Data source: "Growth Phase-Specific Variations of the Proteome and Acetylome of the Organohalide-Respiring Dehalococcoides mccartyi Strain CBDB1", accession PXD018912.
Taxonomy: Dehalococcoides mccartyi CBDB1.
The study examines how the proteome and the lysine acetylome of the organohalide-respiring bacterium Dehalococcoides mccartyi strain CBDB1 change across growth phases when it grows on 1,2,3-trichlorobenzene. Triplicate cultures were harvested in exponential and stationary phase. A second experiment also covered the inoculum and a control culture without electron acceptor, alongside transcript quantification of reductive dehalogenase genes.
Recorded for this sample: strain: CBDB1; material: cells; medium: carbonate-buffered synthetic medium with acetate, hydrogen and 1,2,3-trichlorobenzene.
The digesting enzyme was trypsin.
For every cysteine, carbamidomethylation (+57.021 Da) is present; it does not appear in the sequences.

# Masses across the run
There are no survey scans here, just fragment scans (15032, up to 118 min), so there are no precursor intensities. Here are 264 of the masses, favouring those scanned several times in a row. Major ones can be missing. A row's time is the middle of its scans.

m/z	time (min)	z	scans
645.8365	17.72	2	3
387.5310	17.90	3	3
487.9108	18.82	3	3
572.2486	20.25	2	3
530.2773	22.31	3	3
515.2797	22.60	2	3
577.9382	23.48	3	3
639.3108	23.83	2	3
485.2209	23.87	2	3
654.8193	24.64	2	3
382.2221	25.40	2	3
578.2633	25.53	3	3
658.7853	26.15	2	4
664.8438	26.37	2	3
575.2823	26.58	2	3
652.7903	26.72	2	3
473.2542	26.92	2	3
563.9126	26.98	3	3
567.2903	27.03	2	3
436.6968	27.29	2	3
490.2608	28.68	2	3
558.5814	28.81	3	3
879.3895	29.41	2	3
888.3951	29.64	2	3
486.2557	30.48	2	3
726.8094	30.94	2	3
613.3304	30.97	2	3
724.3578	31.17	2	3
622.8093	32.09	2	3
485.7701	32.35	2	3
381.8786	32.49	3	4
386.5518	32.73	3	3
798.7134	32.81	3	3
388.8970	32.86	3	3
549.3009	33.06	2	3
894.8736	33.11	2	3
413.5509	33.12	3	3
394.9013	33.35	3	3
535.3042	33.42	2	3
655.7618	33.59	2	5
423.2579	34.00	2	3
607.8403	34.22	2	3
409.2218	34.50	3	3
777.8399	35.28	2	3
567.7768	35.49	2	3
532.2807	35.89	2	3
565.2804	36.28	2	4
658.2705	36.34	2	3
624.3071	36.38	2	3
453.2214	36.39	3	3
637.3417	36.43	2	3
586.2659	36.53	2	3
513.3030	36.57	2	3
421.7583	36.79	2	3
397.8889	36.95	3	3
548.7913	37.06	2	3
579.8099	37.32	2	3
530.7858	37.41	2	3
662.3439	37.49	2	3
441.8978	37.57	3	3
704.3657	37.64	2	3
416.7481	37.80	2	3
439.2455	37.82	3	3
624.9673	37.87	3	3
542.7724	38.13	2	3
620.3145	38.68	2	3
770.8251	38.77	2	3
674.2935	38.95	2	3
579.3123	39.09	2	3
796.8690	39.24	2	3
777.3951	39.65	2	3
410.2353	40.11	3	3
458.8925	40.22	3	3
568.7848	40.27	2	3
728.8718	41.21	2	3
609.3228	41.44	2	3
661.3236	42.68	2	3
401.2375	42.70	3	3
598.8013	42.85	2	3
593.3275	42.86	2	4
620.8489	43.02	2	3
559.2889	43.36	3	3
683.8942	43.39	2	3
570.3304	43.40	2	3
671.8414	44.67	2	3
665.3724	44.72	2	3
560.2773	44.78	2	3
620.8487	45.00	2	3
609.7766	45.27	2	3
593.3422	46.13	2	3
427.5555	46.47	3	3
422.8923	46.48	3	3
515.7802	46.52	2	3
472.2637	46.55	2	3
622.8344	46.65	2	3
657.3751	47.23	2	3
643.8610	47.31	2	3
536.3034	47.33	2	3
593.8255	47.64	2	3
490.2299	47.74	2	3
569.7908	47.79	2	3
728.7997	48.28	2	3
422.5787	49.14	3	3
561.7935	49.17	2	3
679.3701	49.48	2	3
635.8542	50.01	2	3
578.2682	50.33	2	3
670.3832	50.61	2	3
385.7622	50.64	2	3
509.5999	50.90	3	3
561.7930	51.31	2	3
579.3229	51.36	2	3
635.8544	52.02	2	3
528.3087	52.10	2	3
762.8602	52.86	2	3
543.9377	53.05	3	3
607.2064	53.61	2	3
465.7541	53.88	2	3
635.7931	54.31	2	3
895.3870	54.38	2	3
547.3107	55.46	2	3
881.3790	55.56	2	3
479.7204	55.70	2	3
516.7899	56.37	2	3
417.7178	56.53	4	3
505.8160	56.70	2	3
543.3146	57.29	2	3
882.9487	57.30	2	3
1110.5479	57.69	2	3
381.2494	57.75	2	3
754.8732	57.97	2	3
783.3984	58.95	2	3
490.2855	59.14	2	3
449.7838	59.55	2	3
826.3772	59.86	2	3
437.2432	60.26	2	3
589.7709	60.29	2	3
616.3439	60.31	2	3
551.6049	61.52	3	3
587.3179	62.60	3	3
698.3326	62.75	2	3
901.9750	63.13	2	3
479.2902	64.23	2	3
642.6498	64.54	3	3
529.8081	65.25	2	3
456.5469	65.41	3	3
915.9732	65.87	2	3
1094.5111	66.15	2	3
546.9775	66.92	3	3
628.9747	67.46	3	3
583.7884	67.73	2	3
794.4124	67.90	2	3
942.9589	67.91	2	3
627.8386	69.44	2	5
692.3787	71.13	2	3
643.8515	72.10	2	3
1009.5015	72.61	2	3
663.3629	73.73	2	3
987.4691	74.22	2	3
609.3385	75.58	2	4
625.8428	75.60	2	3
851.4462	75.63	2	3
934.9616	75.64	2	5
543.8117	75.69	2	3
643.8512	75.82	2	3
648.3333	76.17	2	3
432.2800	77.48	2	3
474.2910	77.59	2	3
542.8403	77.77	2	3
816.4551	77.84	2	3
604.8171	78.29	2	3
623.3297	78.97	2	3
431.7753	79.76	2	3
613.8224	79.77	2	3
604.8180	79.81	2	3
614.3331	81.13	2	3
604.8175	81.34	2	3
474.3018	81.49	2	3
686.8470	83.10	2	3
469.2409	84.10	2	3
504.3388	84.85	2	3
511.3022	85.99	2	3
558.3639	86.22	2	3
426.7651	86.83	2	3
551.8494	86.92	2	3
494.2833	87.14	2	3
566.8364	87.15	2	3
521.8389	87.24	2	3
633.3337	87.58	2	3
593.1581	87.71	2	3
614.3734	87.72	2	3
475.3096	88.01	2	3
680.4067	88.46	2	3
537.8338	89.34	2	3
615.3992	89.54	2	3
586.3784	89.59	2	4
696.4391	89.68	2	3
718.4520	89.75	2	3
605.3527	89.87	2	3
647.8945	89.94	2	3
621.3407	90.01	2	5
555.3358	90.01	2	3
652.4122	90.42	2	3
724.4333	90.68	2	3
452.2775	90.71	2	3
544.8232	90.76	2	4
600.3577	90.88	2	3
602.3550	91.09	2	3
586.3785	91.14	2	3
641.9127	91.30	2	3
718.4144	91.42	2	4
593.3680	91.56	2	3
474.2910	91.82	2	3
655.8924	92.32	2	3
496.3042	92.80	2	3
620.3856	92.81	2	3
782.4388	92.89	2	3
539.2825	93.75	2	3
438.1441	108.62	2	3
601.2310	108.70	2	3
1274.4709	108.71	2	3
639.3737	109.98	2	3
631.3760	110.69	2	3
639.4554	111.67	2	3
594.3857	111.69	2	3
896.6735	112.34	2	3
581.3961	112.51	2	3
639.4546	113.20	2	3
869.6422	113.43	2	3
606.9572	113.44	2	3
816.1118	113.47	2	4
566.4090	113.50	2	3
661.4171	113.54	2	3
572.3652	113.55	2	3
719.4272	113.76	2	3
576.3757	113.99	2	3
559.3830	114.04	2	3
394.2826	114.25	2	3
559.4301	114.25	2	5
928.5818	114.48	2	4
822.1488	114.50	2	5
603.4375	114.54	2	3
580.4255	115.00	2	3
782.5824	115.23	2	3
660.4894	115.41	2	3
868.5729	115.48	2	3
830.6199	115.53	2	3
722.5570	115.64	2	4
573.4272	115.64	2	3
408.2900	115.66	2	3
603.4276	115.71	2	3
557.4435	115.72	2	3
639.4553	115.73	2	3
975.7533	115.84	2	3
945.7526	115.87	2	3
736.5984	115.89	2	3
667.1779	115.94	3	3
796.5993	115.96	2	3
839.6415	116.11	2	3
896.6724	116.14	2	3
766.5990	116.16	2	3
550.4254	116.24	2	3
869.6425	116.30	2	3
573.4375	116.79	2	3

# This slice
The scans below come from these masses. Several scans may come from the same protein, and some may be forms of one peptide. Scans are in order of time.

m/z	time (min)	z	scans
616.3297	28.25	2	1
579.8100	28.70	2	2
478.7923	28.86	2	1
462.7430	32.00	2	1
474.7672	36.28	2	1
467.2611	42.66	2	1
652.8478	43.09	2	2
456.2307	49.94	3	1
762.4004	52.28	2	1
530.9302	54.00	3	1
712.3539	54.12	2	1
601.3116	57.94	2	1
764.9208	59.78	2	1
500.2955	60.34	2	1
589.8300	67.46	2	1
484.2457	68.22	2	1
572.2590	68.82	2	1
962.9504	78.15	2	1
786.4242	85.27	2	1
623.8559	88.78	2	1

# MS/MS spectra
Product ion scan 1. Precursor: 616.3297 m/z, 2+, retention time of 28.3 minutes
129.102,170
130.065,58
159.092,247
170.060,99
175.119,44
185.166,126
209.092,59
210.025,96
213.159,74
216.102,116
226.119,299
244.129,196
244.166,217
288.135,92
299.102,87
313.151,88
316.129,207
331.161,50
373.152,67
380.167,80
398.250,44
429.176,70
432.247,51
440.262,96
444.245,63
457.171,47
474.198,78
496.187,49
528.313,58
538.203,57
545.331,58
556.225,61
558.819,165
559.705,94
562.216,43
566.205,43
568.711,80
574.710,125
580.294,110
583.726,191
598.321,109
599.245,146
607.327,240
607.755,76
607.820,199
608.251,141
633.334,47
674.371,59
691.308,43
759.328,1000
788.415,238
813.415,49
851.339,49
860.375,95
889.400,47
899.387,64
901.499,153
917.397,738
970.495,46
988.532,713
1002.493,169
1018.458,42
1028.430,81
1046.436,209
Assigned peaks: 244.17 -> y2; 432.25 -> y4; 545.33 -> y5; 674.37 -> y6; 788.42 -> y7; 901.50 -> y8; 988.53 -> y9; 558.82 -> y10++; 244.13 -> b2; 331.16 -> b3; 444.25 -> b4; 129.10 -> y1-H2O; 226.12 -> b2-H2O; 313.15 -> b3-H2O; 607.33 -> precursor-H2O++; 607.82 -> precursor-NH3++
ID: DKSINELSTPK
P(correct): 99%
Protein: MarR family transcriptional regulator (CVH13_01337, A0A142VCH5)

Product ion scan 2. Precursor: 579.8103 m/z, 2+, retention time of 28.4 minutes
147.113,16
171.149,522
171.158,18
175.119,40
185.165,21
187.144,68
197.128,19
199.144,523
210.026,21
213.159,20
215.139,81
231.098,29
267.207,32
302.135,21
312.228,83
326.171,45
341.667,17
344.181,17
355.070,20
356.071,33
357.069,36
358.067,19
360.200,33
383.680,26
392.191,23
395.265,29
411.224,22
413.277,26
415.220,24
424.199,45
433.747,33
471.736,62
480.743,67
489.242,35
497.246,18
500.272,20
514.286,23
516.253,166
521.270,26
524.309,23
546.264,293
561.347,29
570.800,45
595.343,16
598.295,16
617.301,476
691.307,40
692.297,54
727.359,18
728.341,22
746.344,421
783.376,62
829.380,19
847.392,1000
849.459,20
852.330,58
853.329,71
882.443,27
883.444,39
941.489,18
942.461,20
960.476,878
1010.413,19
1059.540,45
Assigned peaks: 175.12 -> y1; 360.20 -> y3; 489.24 -> y4; 546.26 -> y5; 617.30 -> y6; 746.34 -> y7; 847.39 -> y8; 424.20 -> y8++; 960.48 -> y9; 480.74 -> y9++; 1059.54 -> y10; 199.14 -> b2; 312.23 -> b3; 413.28 -> b4; 829.38 -> y8-H2O; 942.46 -> y9-H2O; 471.74 -> y9-H2O++; 521.27 -> y10-H2O++; 395.27 -> b4-H2O; 524.31 -> b5-H2O; 595.34 -> b6-H2O; 171.15 -> a2; 570.80 -> precursor-H2O++; 185.17 -> internal VI-CO; 187.14 -> internal IT-CO; 197.13 -> internal IT-H2O; 213.16 -> internal VI; 215.14 -> internal IT; 231.10 -> internal TE; 302.14 -> internal TEA; 326.17 -> internal ITE-H2O; 344.18 -> internal ITE; 415.22 -> internal ITEA
ID: VVITEAGENAR
P(correct): 99%
Protein: MarR family transcriptional regulator (CVH13_01337, A0A142VCH5)

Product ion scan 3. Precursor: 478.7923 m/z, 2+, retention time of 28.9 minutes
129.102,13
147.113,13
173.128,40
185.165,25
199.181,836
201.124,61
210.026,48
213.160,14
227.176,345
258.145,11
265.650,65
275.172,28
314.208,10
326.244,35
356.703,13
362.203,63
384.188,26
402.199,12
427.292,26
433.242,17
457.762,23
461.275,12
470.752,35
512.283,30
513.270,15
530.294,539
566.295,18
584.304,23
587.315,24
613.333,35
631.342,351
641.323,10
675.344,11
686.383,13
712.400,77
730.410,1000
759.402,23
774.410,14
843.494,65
Assigned peaks: 147.11 -> y1; 275.17 -> y2; 362.20 -> y3; 433.24 -> y4; 530.29 -> y5; 265.65 -> y5++; 631.34 -> y6; 730.41 -> y7; 843.49 -> y8; 227.18 -> b2; 326.24 -> b3; 427.29 -> b4; 129.10 -> y1-H2O; 258.15 -> y2-NH3; 512.28 -> y5-H2O; 513.27 -> y5-NH3; 613.33 -> y6-H2O; 712.40 -> y7-H2O; 356.70 -> y7-H2O++; 199.18 -> a2; 173.13 -> internal VT-CO; 185.17 -> internal IV-CO; 201.12 -> internal VT; 213.16 -> internal IV; 314.21 -> internal IVT; 384.19 -> internal PASQ
ID: LIVTPASQK
P(correct): 99%
Protein: 3-isopropylmalate dehydratase large subunit (leuC, A0A916KLX3)

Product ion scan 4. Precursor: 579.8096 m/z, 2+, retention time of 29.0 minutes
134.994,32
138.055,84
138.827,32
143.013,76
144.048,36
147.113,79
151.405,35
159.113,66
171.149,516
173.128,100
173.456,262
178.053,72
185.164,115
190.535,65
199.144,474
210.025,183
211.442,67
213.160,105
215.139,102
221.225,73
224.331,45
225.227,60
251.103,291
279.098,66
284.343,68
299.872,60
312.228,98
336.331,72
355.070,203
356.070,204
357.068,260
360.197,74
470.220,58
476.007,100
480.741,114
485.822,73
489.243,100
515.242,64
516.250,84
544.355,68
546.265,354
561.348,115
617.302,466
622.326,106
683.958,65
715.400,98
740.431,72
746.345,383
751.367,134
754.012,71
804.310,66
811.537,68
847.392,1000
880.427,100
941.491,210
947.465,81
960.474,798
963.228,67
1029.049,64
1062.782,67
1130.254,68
Same precursor as scan 2. The peaks in common include that scan's y3, y4, y5, y6, y7, y8, y9 and y9++.
Assigned peaks: 360.20 -> y3; 489.24 -> y4; 546.27 -> y5; 617.30 -> y6; 746.35 -> y7; 847.39 -> y8; 960.47 -> y9; 480.74 -> y9++; 199.14 -> b2; 312.23 -> b3; 171.15 -> a2; 185.16 -> internal VI-CO; 213.16 -> internal VI; 215.14 -> internal IT
ID: VVITEAGENAR
P(correct): 99%
Protein: MarR family transcriptional regulator (CVH13_01337, A0A142VCH5)

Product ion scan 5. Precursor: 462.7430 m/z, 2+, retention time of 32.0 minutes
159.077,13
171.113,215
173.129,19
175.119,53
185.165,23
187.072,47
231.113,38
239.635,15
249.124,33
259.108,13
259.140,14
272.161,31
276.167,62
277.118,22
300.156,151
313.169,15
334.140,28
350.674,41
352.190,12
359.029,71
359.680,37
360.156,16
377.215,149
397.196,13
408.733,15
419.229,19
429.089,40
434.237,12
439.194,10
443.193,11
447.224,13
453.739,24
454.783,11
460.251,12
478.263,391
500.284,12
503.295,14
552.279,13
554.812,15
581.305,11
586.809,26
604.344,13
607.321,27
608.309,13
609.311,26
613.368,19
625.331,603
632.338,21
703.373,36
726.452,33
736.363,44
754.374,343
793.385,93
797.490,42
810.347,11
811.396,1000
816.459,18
Assigned peaks: 175.12 -> y1; 276.17 -> y2; 377.22 -> y3; 478.26 -> y4; 239.64 -> y4++; 625.33 -> y5; 313.17 -> y5++; 754.37 -> y6; 811.40 -> y7; 171.11 -> b2; 300.16 -> b3; 447.22 -> b4; 259.14 -> y2-NH3; 460.25 -> y4-H2O; 607.32 -> y5-H2O; 608.31 -> y5-NH3; 736.36 -> y6-H2O; 793.39 -> y7-H2O; 397.20 -> y7-H2O++; 272.16 -> a3; 419.23 -> a4; 453.74 -> precursor-H2O++; 159.08 -> internal GE-CO; 187.07 -> internal GE; 231.11 -> internal FT-H2O; 249.12 -> internal FT; 259.11 -> internal EF-H2O; 277.12 -> internal EF; 334.14 -> internal GEF
ID: LGEFTTTR
P(correct): 99%
Protein: Small ribosomal subunit protein uS19 (rpsS, Q3ZZM0)
Probable second peptide in the scan: QAQEILAEEAKR (3+), giving 503.30 -> y4; 632.34 -> y5; 703.37 -> y6; 816.46 -> y7

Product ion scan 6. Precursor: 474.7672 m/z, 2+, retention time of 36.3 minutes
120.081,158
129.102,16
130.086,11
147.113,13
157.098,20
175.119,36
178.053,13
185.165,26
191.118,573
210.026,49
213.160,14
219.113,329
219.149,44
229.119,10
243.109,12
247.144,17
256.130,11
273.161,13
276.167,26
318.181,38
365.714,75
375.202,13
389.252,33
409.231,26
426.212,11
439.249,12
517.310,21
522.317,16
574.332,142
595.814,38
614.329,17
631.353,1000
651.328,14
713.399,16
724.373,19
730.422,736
Assigned peaks: 175.12 -> y1; 276.17 -> y2; 389.25 -> y3; 517.31 -> y4; 574.33 -> y5; 631.35 -> y6; 730.42 -> y7; 365.71 -> y7++; 439.25 -> y8++; 219.11 -> b2; 318.18 -> b3; 375.20 -> b4; 614.33 -> y6-NH3; 713.40 -> y7-NH3; 191.12 -> a2; 129.10 -> internal VG-CO; 157.10 -> internal VG; 219.15 -> internal FV-CO; 243.11 -> internal GGQ; 247.14 -> internal FV; 120.08 -> F immonium
ID: AFVGGQITR
P(correct): 99%
Protein: Thioredoxin reductase (trxB, A0A916KM22)

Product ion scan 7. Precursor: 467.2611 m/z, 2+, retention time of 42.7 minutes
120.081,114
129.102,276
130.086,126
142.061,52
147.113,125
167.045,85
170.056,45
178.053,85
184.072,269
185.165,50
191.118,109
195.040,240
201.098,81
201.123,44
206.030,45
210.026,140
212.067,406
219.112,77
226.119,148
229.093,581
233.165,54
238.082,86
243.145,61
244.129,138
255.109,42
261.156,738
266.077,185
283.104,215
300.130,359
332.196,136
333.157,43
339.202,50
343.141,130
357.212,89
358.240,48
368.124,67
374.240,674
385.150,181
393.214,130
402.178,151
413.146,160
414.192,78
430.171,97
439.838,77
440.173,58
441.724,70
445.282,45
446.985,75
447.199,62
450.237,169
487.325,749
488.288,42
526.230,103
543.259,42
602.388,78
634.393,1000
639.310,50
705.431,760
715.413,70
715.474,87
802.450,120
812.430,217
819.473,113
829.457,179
Assigned peaks: 147.11 -> y1; 261.16 -> y2; 374.24 -> y3; 487.33 -> y4; 634.39 -> y5; 705.43 -> y6; 819.47 -> y7; 229.09 -> b2; 300.13 -> b3; 447.20 -> b4; 129.10 -> y1-H2O; 130.09 -> y1-NH3; 243.15 -> y2-H2O; 244.13 -> y2-NH3; 357.21 -> y3-NH3; 802.45 -> y7-NH3; 212.07 -> b2-NH3; 283.10 -> b3-NH3; 430.17 -> b4-NH3; 543.26 -> b5-NH3; 201.10 -> a2; 191.12 -> internal AF-CO; 219.11 -> internal AF; 332.20 -> internal AFL; 333.16 -> internal NAF; 445.28 -> internal AFLL; 488.29 -> internal FLLN; 120.08 -> F immonium
ID: NNAFLLNK
P(correct): 99%
Protein: MarR family transcriptional regulator (CVH13_01337, A0A142VCH5)

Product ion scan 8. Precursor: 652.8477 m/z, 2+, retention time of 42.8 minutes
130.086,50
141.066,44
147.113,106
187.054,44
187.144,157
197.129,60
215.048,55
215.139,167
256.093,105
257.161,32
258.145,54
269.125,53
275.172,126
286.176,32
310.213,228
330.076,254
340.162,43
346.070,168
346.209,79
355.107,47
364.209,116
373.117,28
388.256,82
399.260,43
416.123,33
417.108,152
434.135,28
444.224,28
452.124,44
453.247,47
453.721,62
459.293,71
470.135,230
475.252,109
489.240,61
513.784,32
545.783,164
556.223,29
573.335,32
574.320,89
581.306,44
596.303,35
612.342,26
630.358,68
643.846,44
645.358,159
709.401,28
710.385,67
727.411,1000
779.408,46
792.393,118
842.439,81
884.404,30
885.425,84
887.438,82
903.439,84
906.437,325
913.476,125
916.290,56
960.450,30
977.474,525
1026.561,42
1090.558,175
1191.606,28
Assigned peaks: 147.11 -> y1; 275.17 -> y3; 346.21 -> y4; 475.25 -> y5; 574.32 -> y6; 645.36 -> y7; 792.39 -> y8; 906.44 -> y9; 453.72 -> y9++; 977.47 -> y10; 489.24 -> y10++; 1090.56 -> y11; 545.78 -> y11++; 1191.61 -> y12; 596.30 -> y12++; 215.14 -> b2; 399.26 -> b4; 130.09 -> y1-NH3; 257.16 -> y3-H2O; 258.15 -> y3-NH3; 842.44 -> y9-CH4SO; 913.48 -> y10-CH4SO; 960.45 -> y10-NH3; 1026.56 -> y11-CH4SO; 513.78 -> y11-CH4SO++; 197.13 -> b2-H2O; 310.21 -> b3-H2O; 187.14 -> a2; 643.85 -> precursor-H2O++; 286.18 -> internal TIA
ID: LTIANM[Oxidation]AVEAGAK
P(correct): 99%
Protein: 3-isopropylmalate dehydratase large subunit (leuC, A0A916KLX3)

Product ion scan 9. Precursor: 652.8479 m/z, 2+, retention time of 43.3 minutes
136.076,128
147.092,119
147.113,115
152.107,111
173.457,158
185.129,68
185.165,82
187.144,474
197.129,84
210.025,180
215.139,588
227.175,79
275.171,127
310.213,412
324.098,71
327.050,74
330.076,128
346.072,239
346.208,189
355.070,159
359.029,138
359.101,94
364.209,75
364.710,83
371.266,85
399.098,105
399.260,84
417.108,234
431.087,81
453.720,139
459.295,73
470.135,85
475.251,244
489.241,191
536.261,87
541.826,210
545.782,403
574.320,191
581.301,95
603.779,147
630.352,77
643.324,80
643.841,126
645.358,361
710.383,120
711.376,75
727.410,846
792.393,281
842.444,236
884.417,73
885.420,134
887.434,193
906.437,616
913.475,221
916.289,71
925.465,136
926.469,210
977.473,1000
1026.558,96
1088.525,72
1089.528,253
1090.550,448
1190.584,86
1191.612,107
The same precursor as scan 8. Recurring here: that scan's y8, y9, y9++, y10, y10++, y11, y11++ and y12.
Assigned peaks: 147.11 -> y1; 275.17 -> y3; 346.21 -> y4; 475.25 -> y5; 574.32 -> y6; 645.36 -> y7; 792.39 -> y8; 906.44 -> y9; 453.72 -> y9++; 977.47 -> y10; 489.24 -> y10++; 1090.55 -> y11; 545.78 -> y11++; 1191.61 -> y12; 215.14 -> b2; 399.26 -> b4; 913.48 -> y10-CH4SO; 1026.56 -> y11-CH4SO; 197.13 -> b2-H2O; 310.21 -> b3-H2O; 187.14 -> a2; 371.27 -> a4; 643.84 -> precursor-H2O++; 185.13 -> internal IA
ID: LTIANM[Oxidation]AVEAGAK
P(correct): 99%
Protein: 3-isopropylmalate dehydratase large subunit (leuC, A0A916KLX3)

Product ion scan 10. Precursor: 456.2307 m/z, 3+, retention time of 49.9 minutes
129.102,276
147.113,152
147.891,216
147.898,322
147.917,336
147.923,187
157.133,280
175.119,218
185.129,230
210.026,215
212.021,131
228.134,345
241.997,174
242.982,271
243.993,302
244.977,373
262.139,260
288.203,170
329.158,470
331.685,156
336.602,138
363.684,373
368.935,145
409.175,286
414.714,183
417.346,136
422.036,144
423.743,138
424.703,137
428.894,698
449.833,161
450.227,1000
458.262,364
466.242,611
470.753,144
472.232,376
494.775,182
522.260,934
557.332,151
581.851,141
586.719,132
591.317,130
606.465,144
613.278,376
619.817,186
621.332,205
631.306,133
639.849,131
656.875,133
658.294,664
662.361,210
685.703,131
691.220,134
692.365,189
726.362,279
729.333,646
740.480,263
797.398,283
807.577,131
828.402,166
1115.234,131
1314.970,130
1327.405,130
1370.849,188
Assigned peaks: 147.11 -> y1; 262.14 -> y2; 409.18 -> y3; 522.26 -> y4; 621.33 -> y5; 692.37 -> y6; 619.82 -> y11++; 129.10 -> y1-H2O; 458.26 -> y4-CH4SO; 557.33 -> y5-CH4SO; 472.23 -> b4-NH3; 658.29 -> b6-NH3; 329.16 -> b6-H2O++; 729.33 -> b7-NH3; 828.40 -> b8-NH3; 470.75 -> b9-H2O++; 450.23 -> precursor-H2O+++
ID: QGFRADAVLM[Oxidation]DK
P(correct): 95%
Protein: Thioredoxin reductase (trxB, A0A916KM22)

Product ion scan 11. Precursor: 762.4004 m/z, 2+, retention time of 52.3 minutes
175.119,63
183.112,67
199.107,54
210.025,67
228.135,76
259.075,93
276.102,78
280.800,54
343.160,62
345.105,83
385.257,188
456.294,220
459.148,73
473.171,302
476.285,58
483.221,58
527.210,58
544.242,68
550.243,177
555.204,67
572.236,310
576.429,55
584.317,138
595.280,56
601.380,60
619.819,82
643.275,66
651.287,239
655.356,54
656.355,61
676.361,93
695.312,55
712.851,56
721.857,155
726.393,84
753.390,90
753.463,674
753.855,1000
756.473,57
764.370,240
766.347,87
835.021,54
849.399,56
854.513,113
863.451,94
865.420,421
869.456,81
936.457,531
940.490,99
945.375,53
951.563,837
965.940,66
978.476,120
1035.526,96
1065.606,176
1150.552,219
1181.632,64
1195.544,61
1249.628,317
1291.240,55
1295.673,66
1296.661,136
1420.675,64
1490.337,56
Assigned peaks: 175.12 -> y1; 584.32 -> y5; 655.36 -> y6; 726.39 -> y7; 863.45 -> y8; 978.48 -> y9; 619.82 -> y11++; 676.36 -> y12++; 869.46 -> b8; 940.49 -> b9
ID: TALFLDHAAPSPQR
P(correct): 90%
Also possible: INDDNPTPSIAPIR picked at isotope +1 5%
More than one peptide fits the precursor and some of the fragments.
Protein: 3-isopropylmalate dehydratase large subunit (leuC, A0A916KLX3)
Probable second peptide in the scan: QM[Oxidation]VDVATLTGACSR (2+), giving 276.10 -> b2; 550.24 -> y5; 651.29 -> y6; 764.37 -> y7; 865.42 -> y8; 936.46 -> y9; 1035.53 -> y10; 1150.55 -> y11; 1249.63 -> y12

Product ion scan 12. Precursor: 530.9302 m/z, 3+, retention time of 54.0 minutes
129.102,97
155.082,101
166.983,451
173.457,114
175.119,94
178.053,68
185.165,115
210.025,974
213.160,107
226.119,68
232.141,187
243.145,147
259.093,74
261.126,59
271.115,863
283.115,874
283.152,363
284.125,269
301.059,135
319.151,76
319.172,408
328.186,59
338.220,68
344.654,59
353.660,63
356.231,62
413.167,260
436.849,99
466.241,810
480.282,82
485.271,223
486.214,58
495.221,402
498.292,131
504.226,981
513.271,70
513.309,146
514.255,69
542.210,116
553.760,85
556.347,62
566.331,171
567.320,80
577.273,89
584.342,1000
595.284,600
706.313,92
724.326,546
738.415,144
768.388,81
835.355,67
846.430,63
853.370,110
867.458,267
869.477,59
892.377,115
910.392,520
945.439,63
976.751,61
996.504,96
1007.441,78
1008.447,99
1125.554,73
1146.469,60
Assigned peaks: 175.12 -> y1; 232.14 -> y2; 319.17 -> y3; 466.24 -> y4; 595.28 -> y5; 724.33 -> y6; 853.37 -> y7; 910.39 -> y8; 1007.44 -> y9; 504.23 -> y9++; 553.76 -> y10++; 243.15 -> b2; 356.23 -> b3; 485.27 -> b4; 584.34 -> b5; 738.42 -> b7; 867.46 -> b8; 996.50 -> b9; 577.27 -> y5-H2O; 706.31 -> y6-H2O; 353.66 -> y6-H2O++; 835.36 -> y7-H2O; 892.38 -> y8-H2O; 495.22 -> y9-H2O++; 226.12 -> b2-NH3; 338.22 -> b3-H2O; 566.33 -> b5-H2O; 567.32 -> b5-NH3; 556.35 -> a5; 155.08 -> internal PG; 259.09 -> internal EE; 284.13 -> internal PGE; 413.17 -> internal PGEE; 542.21 -> internal PGEEE; 1008.45 -> y9 iso1
ID: NKLEVPGEEEFSGR
P(correct): 99%
Protein: Thioredoxin reductase (trxB, A0A916KM22)

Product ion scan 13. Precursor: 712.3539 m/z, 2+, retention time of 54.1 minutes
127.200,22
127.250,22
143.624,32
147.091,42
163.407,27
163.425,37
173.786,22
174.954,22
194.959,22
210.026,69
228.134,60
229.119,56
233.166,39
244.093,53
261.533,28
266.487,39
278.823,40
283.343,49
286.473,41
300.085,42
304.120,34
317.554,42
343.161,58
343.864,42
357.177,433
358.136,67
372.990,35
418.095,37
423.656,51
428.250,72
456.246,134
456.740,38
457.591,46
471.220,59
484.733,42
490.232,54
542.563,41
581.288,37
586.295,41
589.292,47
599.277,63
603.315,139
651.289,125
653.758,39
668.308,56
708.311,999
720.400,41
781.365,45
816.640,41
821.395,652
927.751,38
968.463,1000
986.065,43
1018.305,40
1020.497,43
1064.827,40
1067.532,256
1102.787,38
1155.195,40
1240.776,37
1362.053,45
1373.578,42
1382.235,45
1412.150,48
Assigned peaks: 651.29 -> y6; 708.31 -> y7; 821.40 -> y8; 968.46 -> y9; 484.73 -> y9++; 1067.53 -> y10; 229.12 -> b2; 357.18 -> b3; 456.25 -> b4; 603.32 -> b5; 589.29 -> y11-H2O++; 428.25 -> a4; 228.13 -> internal QV; 244.09 -> internal DQ; 343.16 -> internal DQV; 490.23 -> internal DQVF
ID: LDQVFIGTCTGGR
P(correct): 99%
Protein: 3-isopropylmalate dehydratase large subunit (leuC, A0A916KLX3)

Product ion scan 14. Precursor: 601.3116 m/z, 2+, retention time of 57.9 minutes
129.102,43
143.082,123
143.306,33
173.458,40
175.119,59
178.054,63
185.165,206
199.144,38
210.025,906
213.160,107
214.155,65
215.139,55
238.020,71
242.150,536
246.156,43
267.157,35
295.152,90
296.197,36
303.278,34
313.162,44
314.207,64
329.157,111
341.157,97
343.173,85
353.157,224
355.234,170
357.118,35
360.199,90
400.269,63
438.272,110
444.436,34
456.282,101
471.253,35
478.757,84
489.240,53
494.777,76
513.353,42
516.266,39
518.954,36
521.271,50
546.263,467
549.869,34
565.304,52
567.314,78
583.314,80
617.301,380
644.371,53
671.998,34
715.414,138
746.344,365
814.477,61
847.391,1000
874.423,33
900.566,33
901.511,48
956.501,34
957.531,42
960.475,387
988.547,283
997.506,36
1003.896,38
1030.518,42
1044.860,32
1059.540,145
Against scan 2, this peptide measures about 43.00 Da heavier. Shared peaks include that scan's y3, y4, y5, y6, y7, y8, y9 and y10. Shifted by that mass: scan 2's b2 to 242.15, b3 to 355.23, b4 to 456.28.
Assigned peaks: 175.12 -> y1; 246.16 -> y2; 360.20 -> y3; 489.24 -> y4; 546.26 -> y5; 617.30 -> y6; 746.34 -> y7; 847.39 -> y8; 960.48 -> y9; 1059.54 -> y10; 143.08 -> b1; 242.15 -> b2; 355.23 -> b3; 456.28 -> b4; 343.17 -> y3-NH3; 521.27 -> y10-H2O++; 438.27 -> b4-H2O; 567.31 -> b5-H2O; 214.16 -> a2; 185.17 -> internal VI-CO; 213.16 -> internal VI; 215.14 -> internal IT; 296.20 -> internal VIT-H2O; 314.21 -> internal VIT
ID: [Carbamyl]-VVITEAGENAR
P(correct): 90%
Protein: MarR family transcriptional regulator (CVH13_01337, A0A142VCH5)

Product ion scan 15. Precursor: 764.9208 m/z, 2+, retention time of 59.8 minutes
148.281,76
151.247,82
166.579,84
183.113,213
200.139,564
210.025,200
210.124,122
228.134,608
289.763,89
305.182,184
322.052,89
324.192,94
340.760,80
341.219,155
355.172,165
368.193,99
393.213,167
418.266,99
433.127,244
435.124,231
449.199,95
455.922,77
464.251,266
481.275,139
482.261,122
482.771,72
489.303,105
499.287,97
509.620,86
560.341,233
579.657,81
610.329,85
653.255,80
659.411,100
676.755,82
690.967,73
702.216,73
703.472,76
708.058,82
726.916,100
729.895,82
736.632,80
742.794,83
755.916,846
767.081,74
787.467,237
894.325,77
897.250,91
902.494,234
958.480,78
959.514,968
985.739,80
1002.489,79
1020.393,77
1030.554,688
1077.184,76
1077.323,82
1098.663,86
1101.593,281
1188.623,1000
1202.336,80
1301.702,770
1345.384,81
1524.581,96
Assigned peaks: 305.18 -> y3; 418.27 -> y4; 489.30 -> y5; 560.34 -> y6; 659.41 -> y7; 787.47 -> y9; 902.49 -> y10; 959.51 -> y11; 1030.55 -> y12; 1101.59 -> y13; 1188.62 -> y14; 1301.70 -> y15; 228.13 -> b2; 341.22 -> b3; 499.29 -> b5; 210.12 -> b2-H2O; 324.19 -> b3-NH3; 481.28 -> b5-H2O; 482.26 -> b5-NH3; 200.14 -> a2; 755.92 -> precursor-H2O++
ID: QVISAAGDGAVAALSAK
P(correct): 99%
Protein: Thioredoxin reductase (trxB, A0A916KM22)

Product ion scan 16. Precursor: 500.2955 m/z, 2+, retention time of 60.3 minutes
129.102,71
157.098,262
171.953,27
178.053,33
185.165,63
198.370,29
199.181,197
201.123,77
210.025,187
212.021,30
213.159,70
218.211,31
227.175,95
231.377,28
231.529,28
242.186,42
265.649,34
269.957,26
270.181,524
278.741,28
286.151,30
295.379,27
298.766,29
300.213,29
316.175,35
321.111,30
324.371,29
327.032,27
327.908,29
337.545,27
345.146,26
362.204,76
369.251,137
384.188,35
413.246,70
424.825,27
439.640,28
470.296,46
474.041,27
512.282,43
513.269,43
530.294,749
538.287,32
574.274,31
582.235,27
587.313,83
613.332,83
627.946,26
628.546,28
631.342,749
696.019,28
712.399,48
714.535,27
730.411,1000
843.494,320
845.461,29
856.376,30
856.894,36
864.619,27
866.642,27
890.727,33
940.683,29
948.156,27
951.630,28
Relative to scan 3, the neutral mass is about 43.01 Da heavier. Shared peaks include that scan's y3, y5, y5++, y6, y7 and y8. Moved by the same mass: that scan's b2 to 270.18, b3 to 369.25, b4 to 470.30.
Assigned peaks: 362.20 -> y3; 530.29 -> y5; 265.65 -> y5++; 631.34 -> y6; 316.18 -> y6++; 730.41 -> y7; 843.49 -> y8; 157.10 -> b1; 270.18 -> b2; 369.25 -> b3; 470.30 -> b4; 512.28 -> y5-H2O; 513.27 -> y5-NH3; 613.33 -> y6-H2O; 712.40 -> y7-H2O; 413.25 -> y8-H2O++; 129.10 -> a1; 242.19 -> a2; 185.17 -> internal IV-CO; 201.12 -> internal VT; 213.16 -> internal IV; 384.19 -> internal PASQ
ID: [Carbamyl]-LIVTPASQK
P(correct): 90%
Protein: 3-isopropylmalate dehydratase large subunit (leuC, A0A916KLX3)

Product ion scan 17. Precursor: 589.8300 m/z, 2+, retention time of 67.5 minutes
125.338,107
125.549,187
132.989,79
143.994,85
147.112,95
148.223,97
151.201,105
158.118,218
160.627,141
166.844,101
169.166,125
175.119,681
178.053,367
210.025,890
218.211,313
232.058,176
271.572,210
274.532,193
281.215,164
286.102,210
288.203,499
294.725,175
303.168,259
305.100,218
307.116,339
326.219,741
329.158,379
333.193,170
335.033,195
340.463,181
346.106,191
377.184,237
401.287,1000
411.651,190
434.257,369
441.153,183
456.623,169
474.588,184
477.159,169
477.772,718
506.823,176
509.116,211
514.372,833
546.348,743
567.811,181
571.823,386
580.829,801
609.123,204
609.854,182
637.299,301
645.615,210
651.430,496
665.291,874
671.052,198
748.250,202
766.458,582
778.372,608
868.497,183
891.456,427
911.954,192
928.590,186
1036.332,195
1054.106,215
Assigned peaks: 175.12 -> y1; 288.20 -> y2; 401.29 -> y3; 514.37 -> y4; 651.43 -> y5; 326.22 -> y5++; 766.46 -> y6; 434.26 -> y7++; 477.77 -> y8++; 665.29 -> b6; 778.37 -> b7; 891.46 -> b8; 637.30 -> a6; 580.83 -> precursor-H2O++
ID: [Gln->pyro-Glu]-QLSTDHILLR
P(correct): 99%
Protein: 3-isopropylmalate dehydratase large subunit (leuC, A0A916KLX3)

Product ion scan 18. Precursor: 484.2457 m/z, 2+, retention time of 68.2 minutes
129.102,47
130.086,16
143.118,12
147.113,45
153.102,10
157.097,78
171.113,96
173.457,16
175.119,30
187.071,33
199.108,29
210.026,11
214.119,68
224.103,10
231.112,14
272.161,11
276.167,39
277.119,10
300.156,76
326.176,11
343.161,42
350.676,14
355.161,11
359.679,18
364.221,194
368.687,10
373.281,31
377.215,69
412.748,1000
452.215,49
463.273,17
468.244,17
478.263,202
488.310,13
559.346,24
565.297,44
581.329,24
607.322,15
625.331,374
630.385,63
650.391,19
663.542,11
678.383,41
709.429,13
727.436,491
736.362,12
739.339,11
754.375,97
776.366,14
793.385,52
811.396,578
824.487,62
Relative to scan 5, the neutral mass is about 43.01 Da heavier. Recurring here: that scan's y1, y2, y3, y4, y5, y6 and y7. Shifted by that mass: that scan's b2 to 214.12, b3 to 343.16.
Assigned peaks: 175.12 -> y1; 276.17 -> y2; 377.22 -> y3; 478.26 -> y4; 625.33 -> y5; 754.38 -> y6; 811.40 -> y7; 157.10 -> b1; 214.12 -> b2; 343.16 -> b3; 607.32 -> y5-H2O; 736.36 -> y6-H2O; 368.69 -> y6-H2O++; 129.10 -> a1
ID: [Carbamyl]-LGEFTTTR
P(correct): 90%
Protein: Small ribosomal subunit protein uS19 (rpsS, Q3ZZM0)

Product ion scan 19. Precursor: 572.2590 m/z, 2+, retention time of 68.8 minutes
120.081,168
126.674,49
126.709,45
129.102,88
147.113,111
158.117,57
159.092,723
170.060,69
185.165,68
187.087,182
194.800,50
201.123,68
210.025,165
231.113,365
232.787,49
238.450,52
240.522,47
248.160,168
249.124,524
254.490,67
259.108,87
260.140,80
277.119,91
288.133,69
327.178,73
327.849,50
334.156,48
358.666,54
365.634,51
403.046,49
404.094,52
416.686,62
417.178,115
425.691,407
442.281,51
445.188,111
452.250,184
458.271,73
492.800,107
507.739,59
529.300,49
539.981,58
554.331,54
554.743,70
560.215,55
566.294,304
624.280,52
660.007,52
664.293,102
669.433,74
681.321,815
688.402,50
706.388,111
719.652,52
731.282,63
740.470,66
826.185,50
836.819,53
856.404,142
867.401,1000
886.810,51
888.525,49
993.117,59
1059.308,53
Assigned peaks: 147.11 -> y1; 248.16 -> y2; 452.25 -> y4; 566.29 -> y5; 681.32 -> y6; 867.40 -> y7; 507.74 -> y8++; 277.12 -> b2; 129.10 -> y1-H2O; 664.29 -> y6-NH3; 425.69 -> y7-NH3++; 259.11 -> b2-H2O; 445.19 -> b3-H2O; 560.22 -> b4-H2O; 731.28 -> b6-H2O; 249.12 -> a2; 334.16 -> internal FW; 120.08 -> F immonium; 159.09 -> W immonium
ID: EFWDNGFTK
P(correct): 99%
Protein: 3-isopropylmalate dehydratase large subunit (leuC, A0A916KLX3)

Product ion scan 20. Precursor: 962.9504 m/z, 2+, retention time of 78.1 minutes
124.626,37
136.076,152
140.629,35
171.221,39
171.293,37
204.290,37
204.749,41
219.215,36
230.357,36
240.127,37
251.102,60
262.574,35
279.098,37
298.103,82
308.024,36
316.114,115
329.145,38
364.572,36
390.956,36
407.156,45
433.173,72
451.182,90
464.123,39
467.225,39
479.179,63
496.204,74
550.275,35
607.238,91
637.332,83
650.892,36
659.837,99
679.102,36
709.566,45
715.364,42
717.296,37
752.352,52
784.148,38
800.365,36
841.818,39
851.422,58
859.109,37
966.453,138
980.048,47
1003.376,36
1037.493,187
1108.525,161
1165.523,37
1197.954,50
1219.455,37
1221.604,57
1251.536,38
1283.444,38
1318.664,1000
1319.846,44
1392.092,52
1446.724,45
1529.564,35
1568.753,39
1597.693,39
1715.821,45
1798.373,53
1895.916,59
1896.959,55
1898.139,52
Assigned peaks: 467.23 -> y3; 637.33 -> y5; 752.35 -> y6; 851.42 -> y7; 966.45 -> y8; 1037.49 -> y9; 1108.53 -> y10; 1221.60 -> y11; 1318.66 -> y12; 659.84 -> y12++; 1446.72 -> y13; 316.11 -> b3; 479.18 -> b4; 607.24 -> b5; 298.10 -> b3-H2O; 451.18 -> a4; 251.10 -> internal DY-CO; 279.10 -> internal DY; 407.16 -> internal DYQ; 136.08 -> Y immonium
ID: EADYQPLAADVDAVYER
P(correct): 99%
Protein: 3-isopropylmalate dehydratase large subunit (leuC, A0A916KLX3)

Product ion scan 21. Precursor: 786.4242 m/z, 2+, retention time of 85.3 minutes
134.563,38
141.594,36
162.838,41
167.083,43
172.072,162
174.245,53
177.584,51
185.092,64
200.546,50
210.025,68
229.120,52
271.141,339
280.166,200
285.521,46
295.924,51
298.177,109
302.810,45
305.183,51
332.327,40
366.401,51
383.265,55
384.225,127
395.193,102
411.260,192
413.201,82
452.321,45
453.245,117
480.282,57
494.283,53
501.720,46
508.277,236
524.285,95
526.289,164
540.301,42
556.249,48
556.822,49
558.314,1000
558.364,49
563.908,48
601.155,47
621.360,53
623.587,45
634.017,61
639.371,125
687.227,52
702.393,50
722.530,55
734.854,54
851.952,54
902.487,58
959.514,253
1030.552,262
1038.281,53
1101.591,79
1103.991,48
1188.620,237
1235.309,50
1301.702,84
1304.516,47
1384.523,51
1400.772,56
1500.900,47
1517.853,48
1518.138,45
Against scan 15, this peptide measures about 43.01 Da heavier. Recurring here: scan 15's y3, y10, y11, y12, y13, y14 and y15. Moved by the same mass: that scan's b2 to 271.14, b3 to 384.23.
Assigned peaks: 305.18 -> y3; 902.49 -> y10; 959.51 -> y11; 1030.55 -> y12; 1101.59 -> y13; 1188.62 -> y14; 1301.70 -> y15; 1400.77 -> y16; 172.07 -> b1; 271.14 -> b2; 384.23 -> b3; 453.25 -> b4-H2O; 524.29 -> b5-H2O
ID: [Carbamyl]-QVISAAGDGAVAALSAK
P(correct): 90%
Protein: Thioredoxin reductase (trxB, A0A916KM22)

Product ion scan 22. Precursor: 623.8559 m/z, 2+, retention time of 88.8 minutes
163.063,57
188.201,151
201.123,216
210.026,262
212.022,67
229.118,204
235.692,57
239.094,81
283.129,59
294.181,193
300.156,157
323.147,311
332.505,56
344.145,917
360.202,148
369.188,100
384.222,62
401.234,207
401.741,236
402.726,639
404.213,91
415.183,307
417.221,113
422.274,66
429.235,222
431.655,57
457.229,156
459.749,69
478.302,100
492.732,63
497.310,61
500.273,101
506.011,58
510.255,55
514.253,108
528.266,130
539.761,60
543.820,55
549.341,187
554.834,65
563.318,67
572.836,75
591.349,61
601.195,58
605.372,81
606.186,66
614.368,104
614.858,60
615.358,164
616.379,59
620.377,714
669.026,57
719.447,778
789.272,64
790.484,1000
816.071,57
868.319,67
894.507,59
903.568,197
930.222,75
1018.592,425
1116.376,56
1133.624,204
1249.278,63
Assigned peaks: 294.18 -> y2; 478.30 -> y4; 549.34 -> y5; 620.38 -> y6; 719.45 -> y7; 790.48 -> y8; 903.57 -> y9; 1018.59 -> y10; 1133.62 -> y11; 229.12 -> b2; 344.15 -> b3; 457.23 -> b4; 528.27 -> b5; 510.26 -> b5-H2O; 201.12 -> a2; 429.24 -> a4; 500.27 -> a5; 300.16 -> internal DLA; 415.18 -> internal DDLA
ID: LDDLAVAAAIFK
P(correct): 99%
Protein: 3-isopropylmalate dehydratase large subunit (leuC, A0A916KLX3)

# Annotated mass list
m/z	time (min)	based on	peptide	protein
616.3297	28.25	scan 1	DKSINELSTPK	MarR family transcriptional regulator (A0A142VCH5)
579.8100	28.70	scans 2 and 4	VVITEAGENAR	MarR family transcriptional regulator (A0A142VCH5)
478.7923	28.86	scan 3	LIVTPASQK	leuC
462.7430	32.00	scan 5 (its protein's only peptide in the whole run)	LGEFTTTR	rpsS (rests on one peptide)
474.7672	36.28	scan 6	AFVGGQITR	trxB
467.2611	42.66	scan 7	NNAFLLNK	MarR family transcriptional regulator (A0A142VCH5)
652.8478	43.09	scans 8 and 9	LTIANM[Oxidation]AVEAGAK	leuC
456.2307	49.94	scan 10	QGFRADAVLM[Oxidation]DK	trxB
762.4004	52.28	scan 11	TALFLDHAAPSPQR	leuC
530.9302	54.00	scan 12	NKLEVPGEEEFSGR	trxB
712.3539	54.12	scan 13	LDQVFIGTCTGGR	leuC
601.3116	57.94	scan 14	[Carbamyl]-VVITEAGENAR	MarR family transcriptional regulator (A0A142VCH5)
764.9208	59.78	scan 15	QVISAAGDGAVAALSAK	trxB
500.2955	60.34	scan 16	[Carbamyl]-LIVTPASQK	leuC
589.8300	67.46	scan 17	[Gln->pyro-Glu]-QLSTDHILLR	leuC
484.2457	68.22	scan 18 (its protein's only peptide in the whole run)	[Carbamyl]-LGEFTTTR	rpsS (rests on one peptide)
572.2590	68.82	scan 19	EFWDNGFTK	leuC
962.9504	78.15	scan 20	EADYQPLAADVDAVYER	leuC
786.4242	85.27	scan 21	[Carbamyl]-QVISAAGDGAVAALSAK	trxB
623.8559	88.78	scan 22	LDDLAVAAAIFK	leuC

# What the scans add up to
- Scans 1, 2, 4, 7 and 14: 3 peptides of MarR family transcriptional regulator (CVH13_01337, A0A142VCH5). These scans cover residues 95-113 and 138-148 of its 171 residues.
- Scans 3, 8, 9, 11, 13, 16, 17, 19, 20 and 22: 8 peptides of 3-isopropylmalate dehydratase large subunit (leuC, A0A916KLX3). These scans cover residues 44-52, 59-82, 208-220, 240-256, 289-313 and 323-331 of its 417 residues.
- Scans 6, 10, 12, 15 and 21: 4 peptides of Thioredoxin reductase (trxB, A0A916KM22). These scans cover residues 37-45, 117-130, 178-189 and 285-301 of its 306 residues.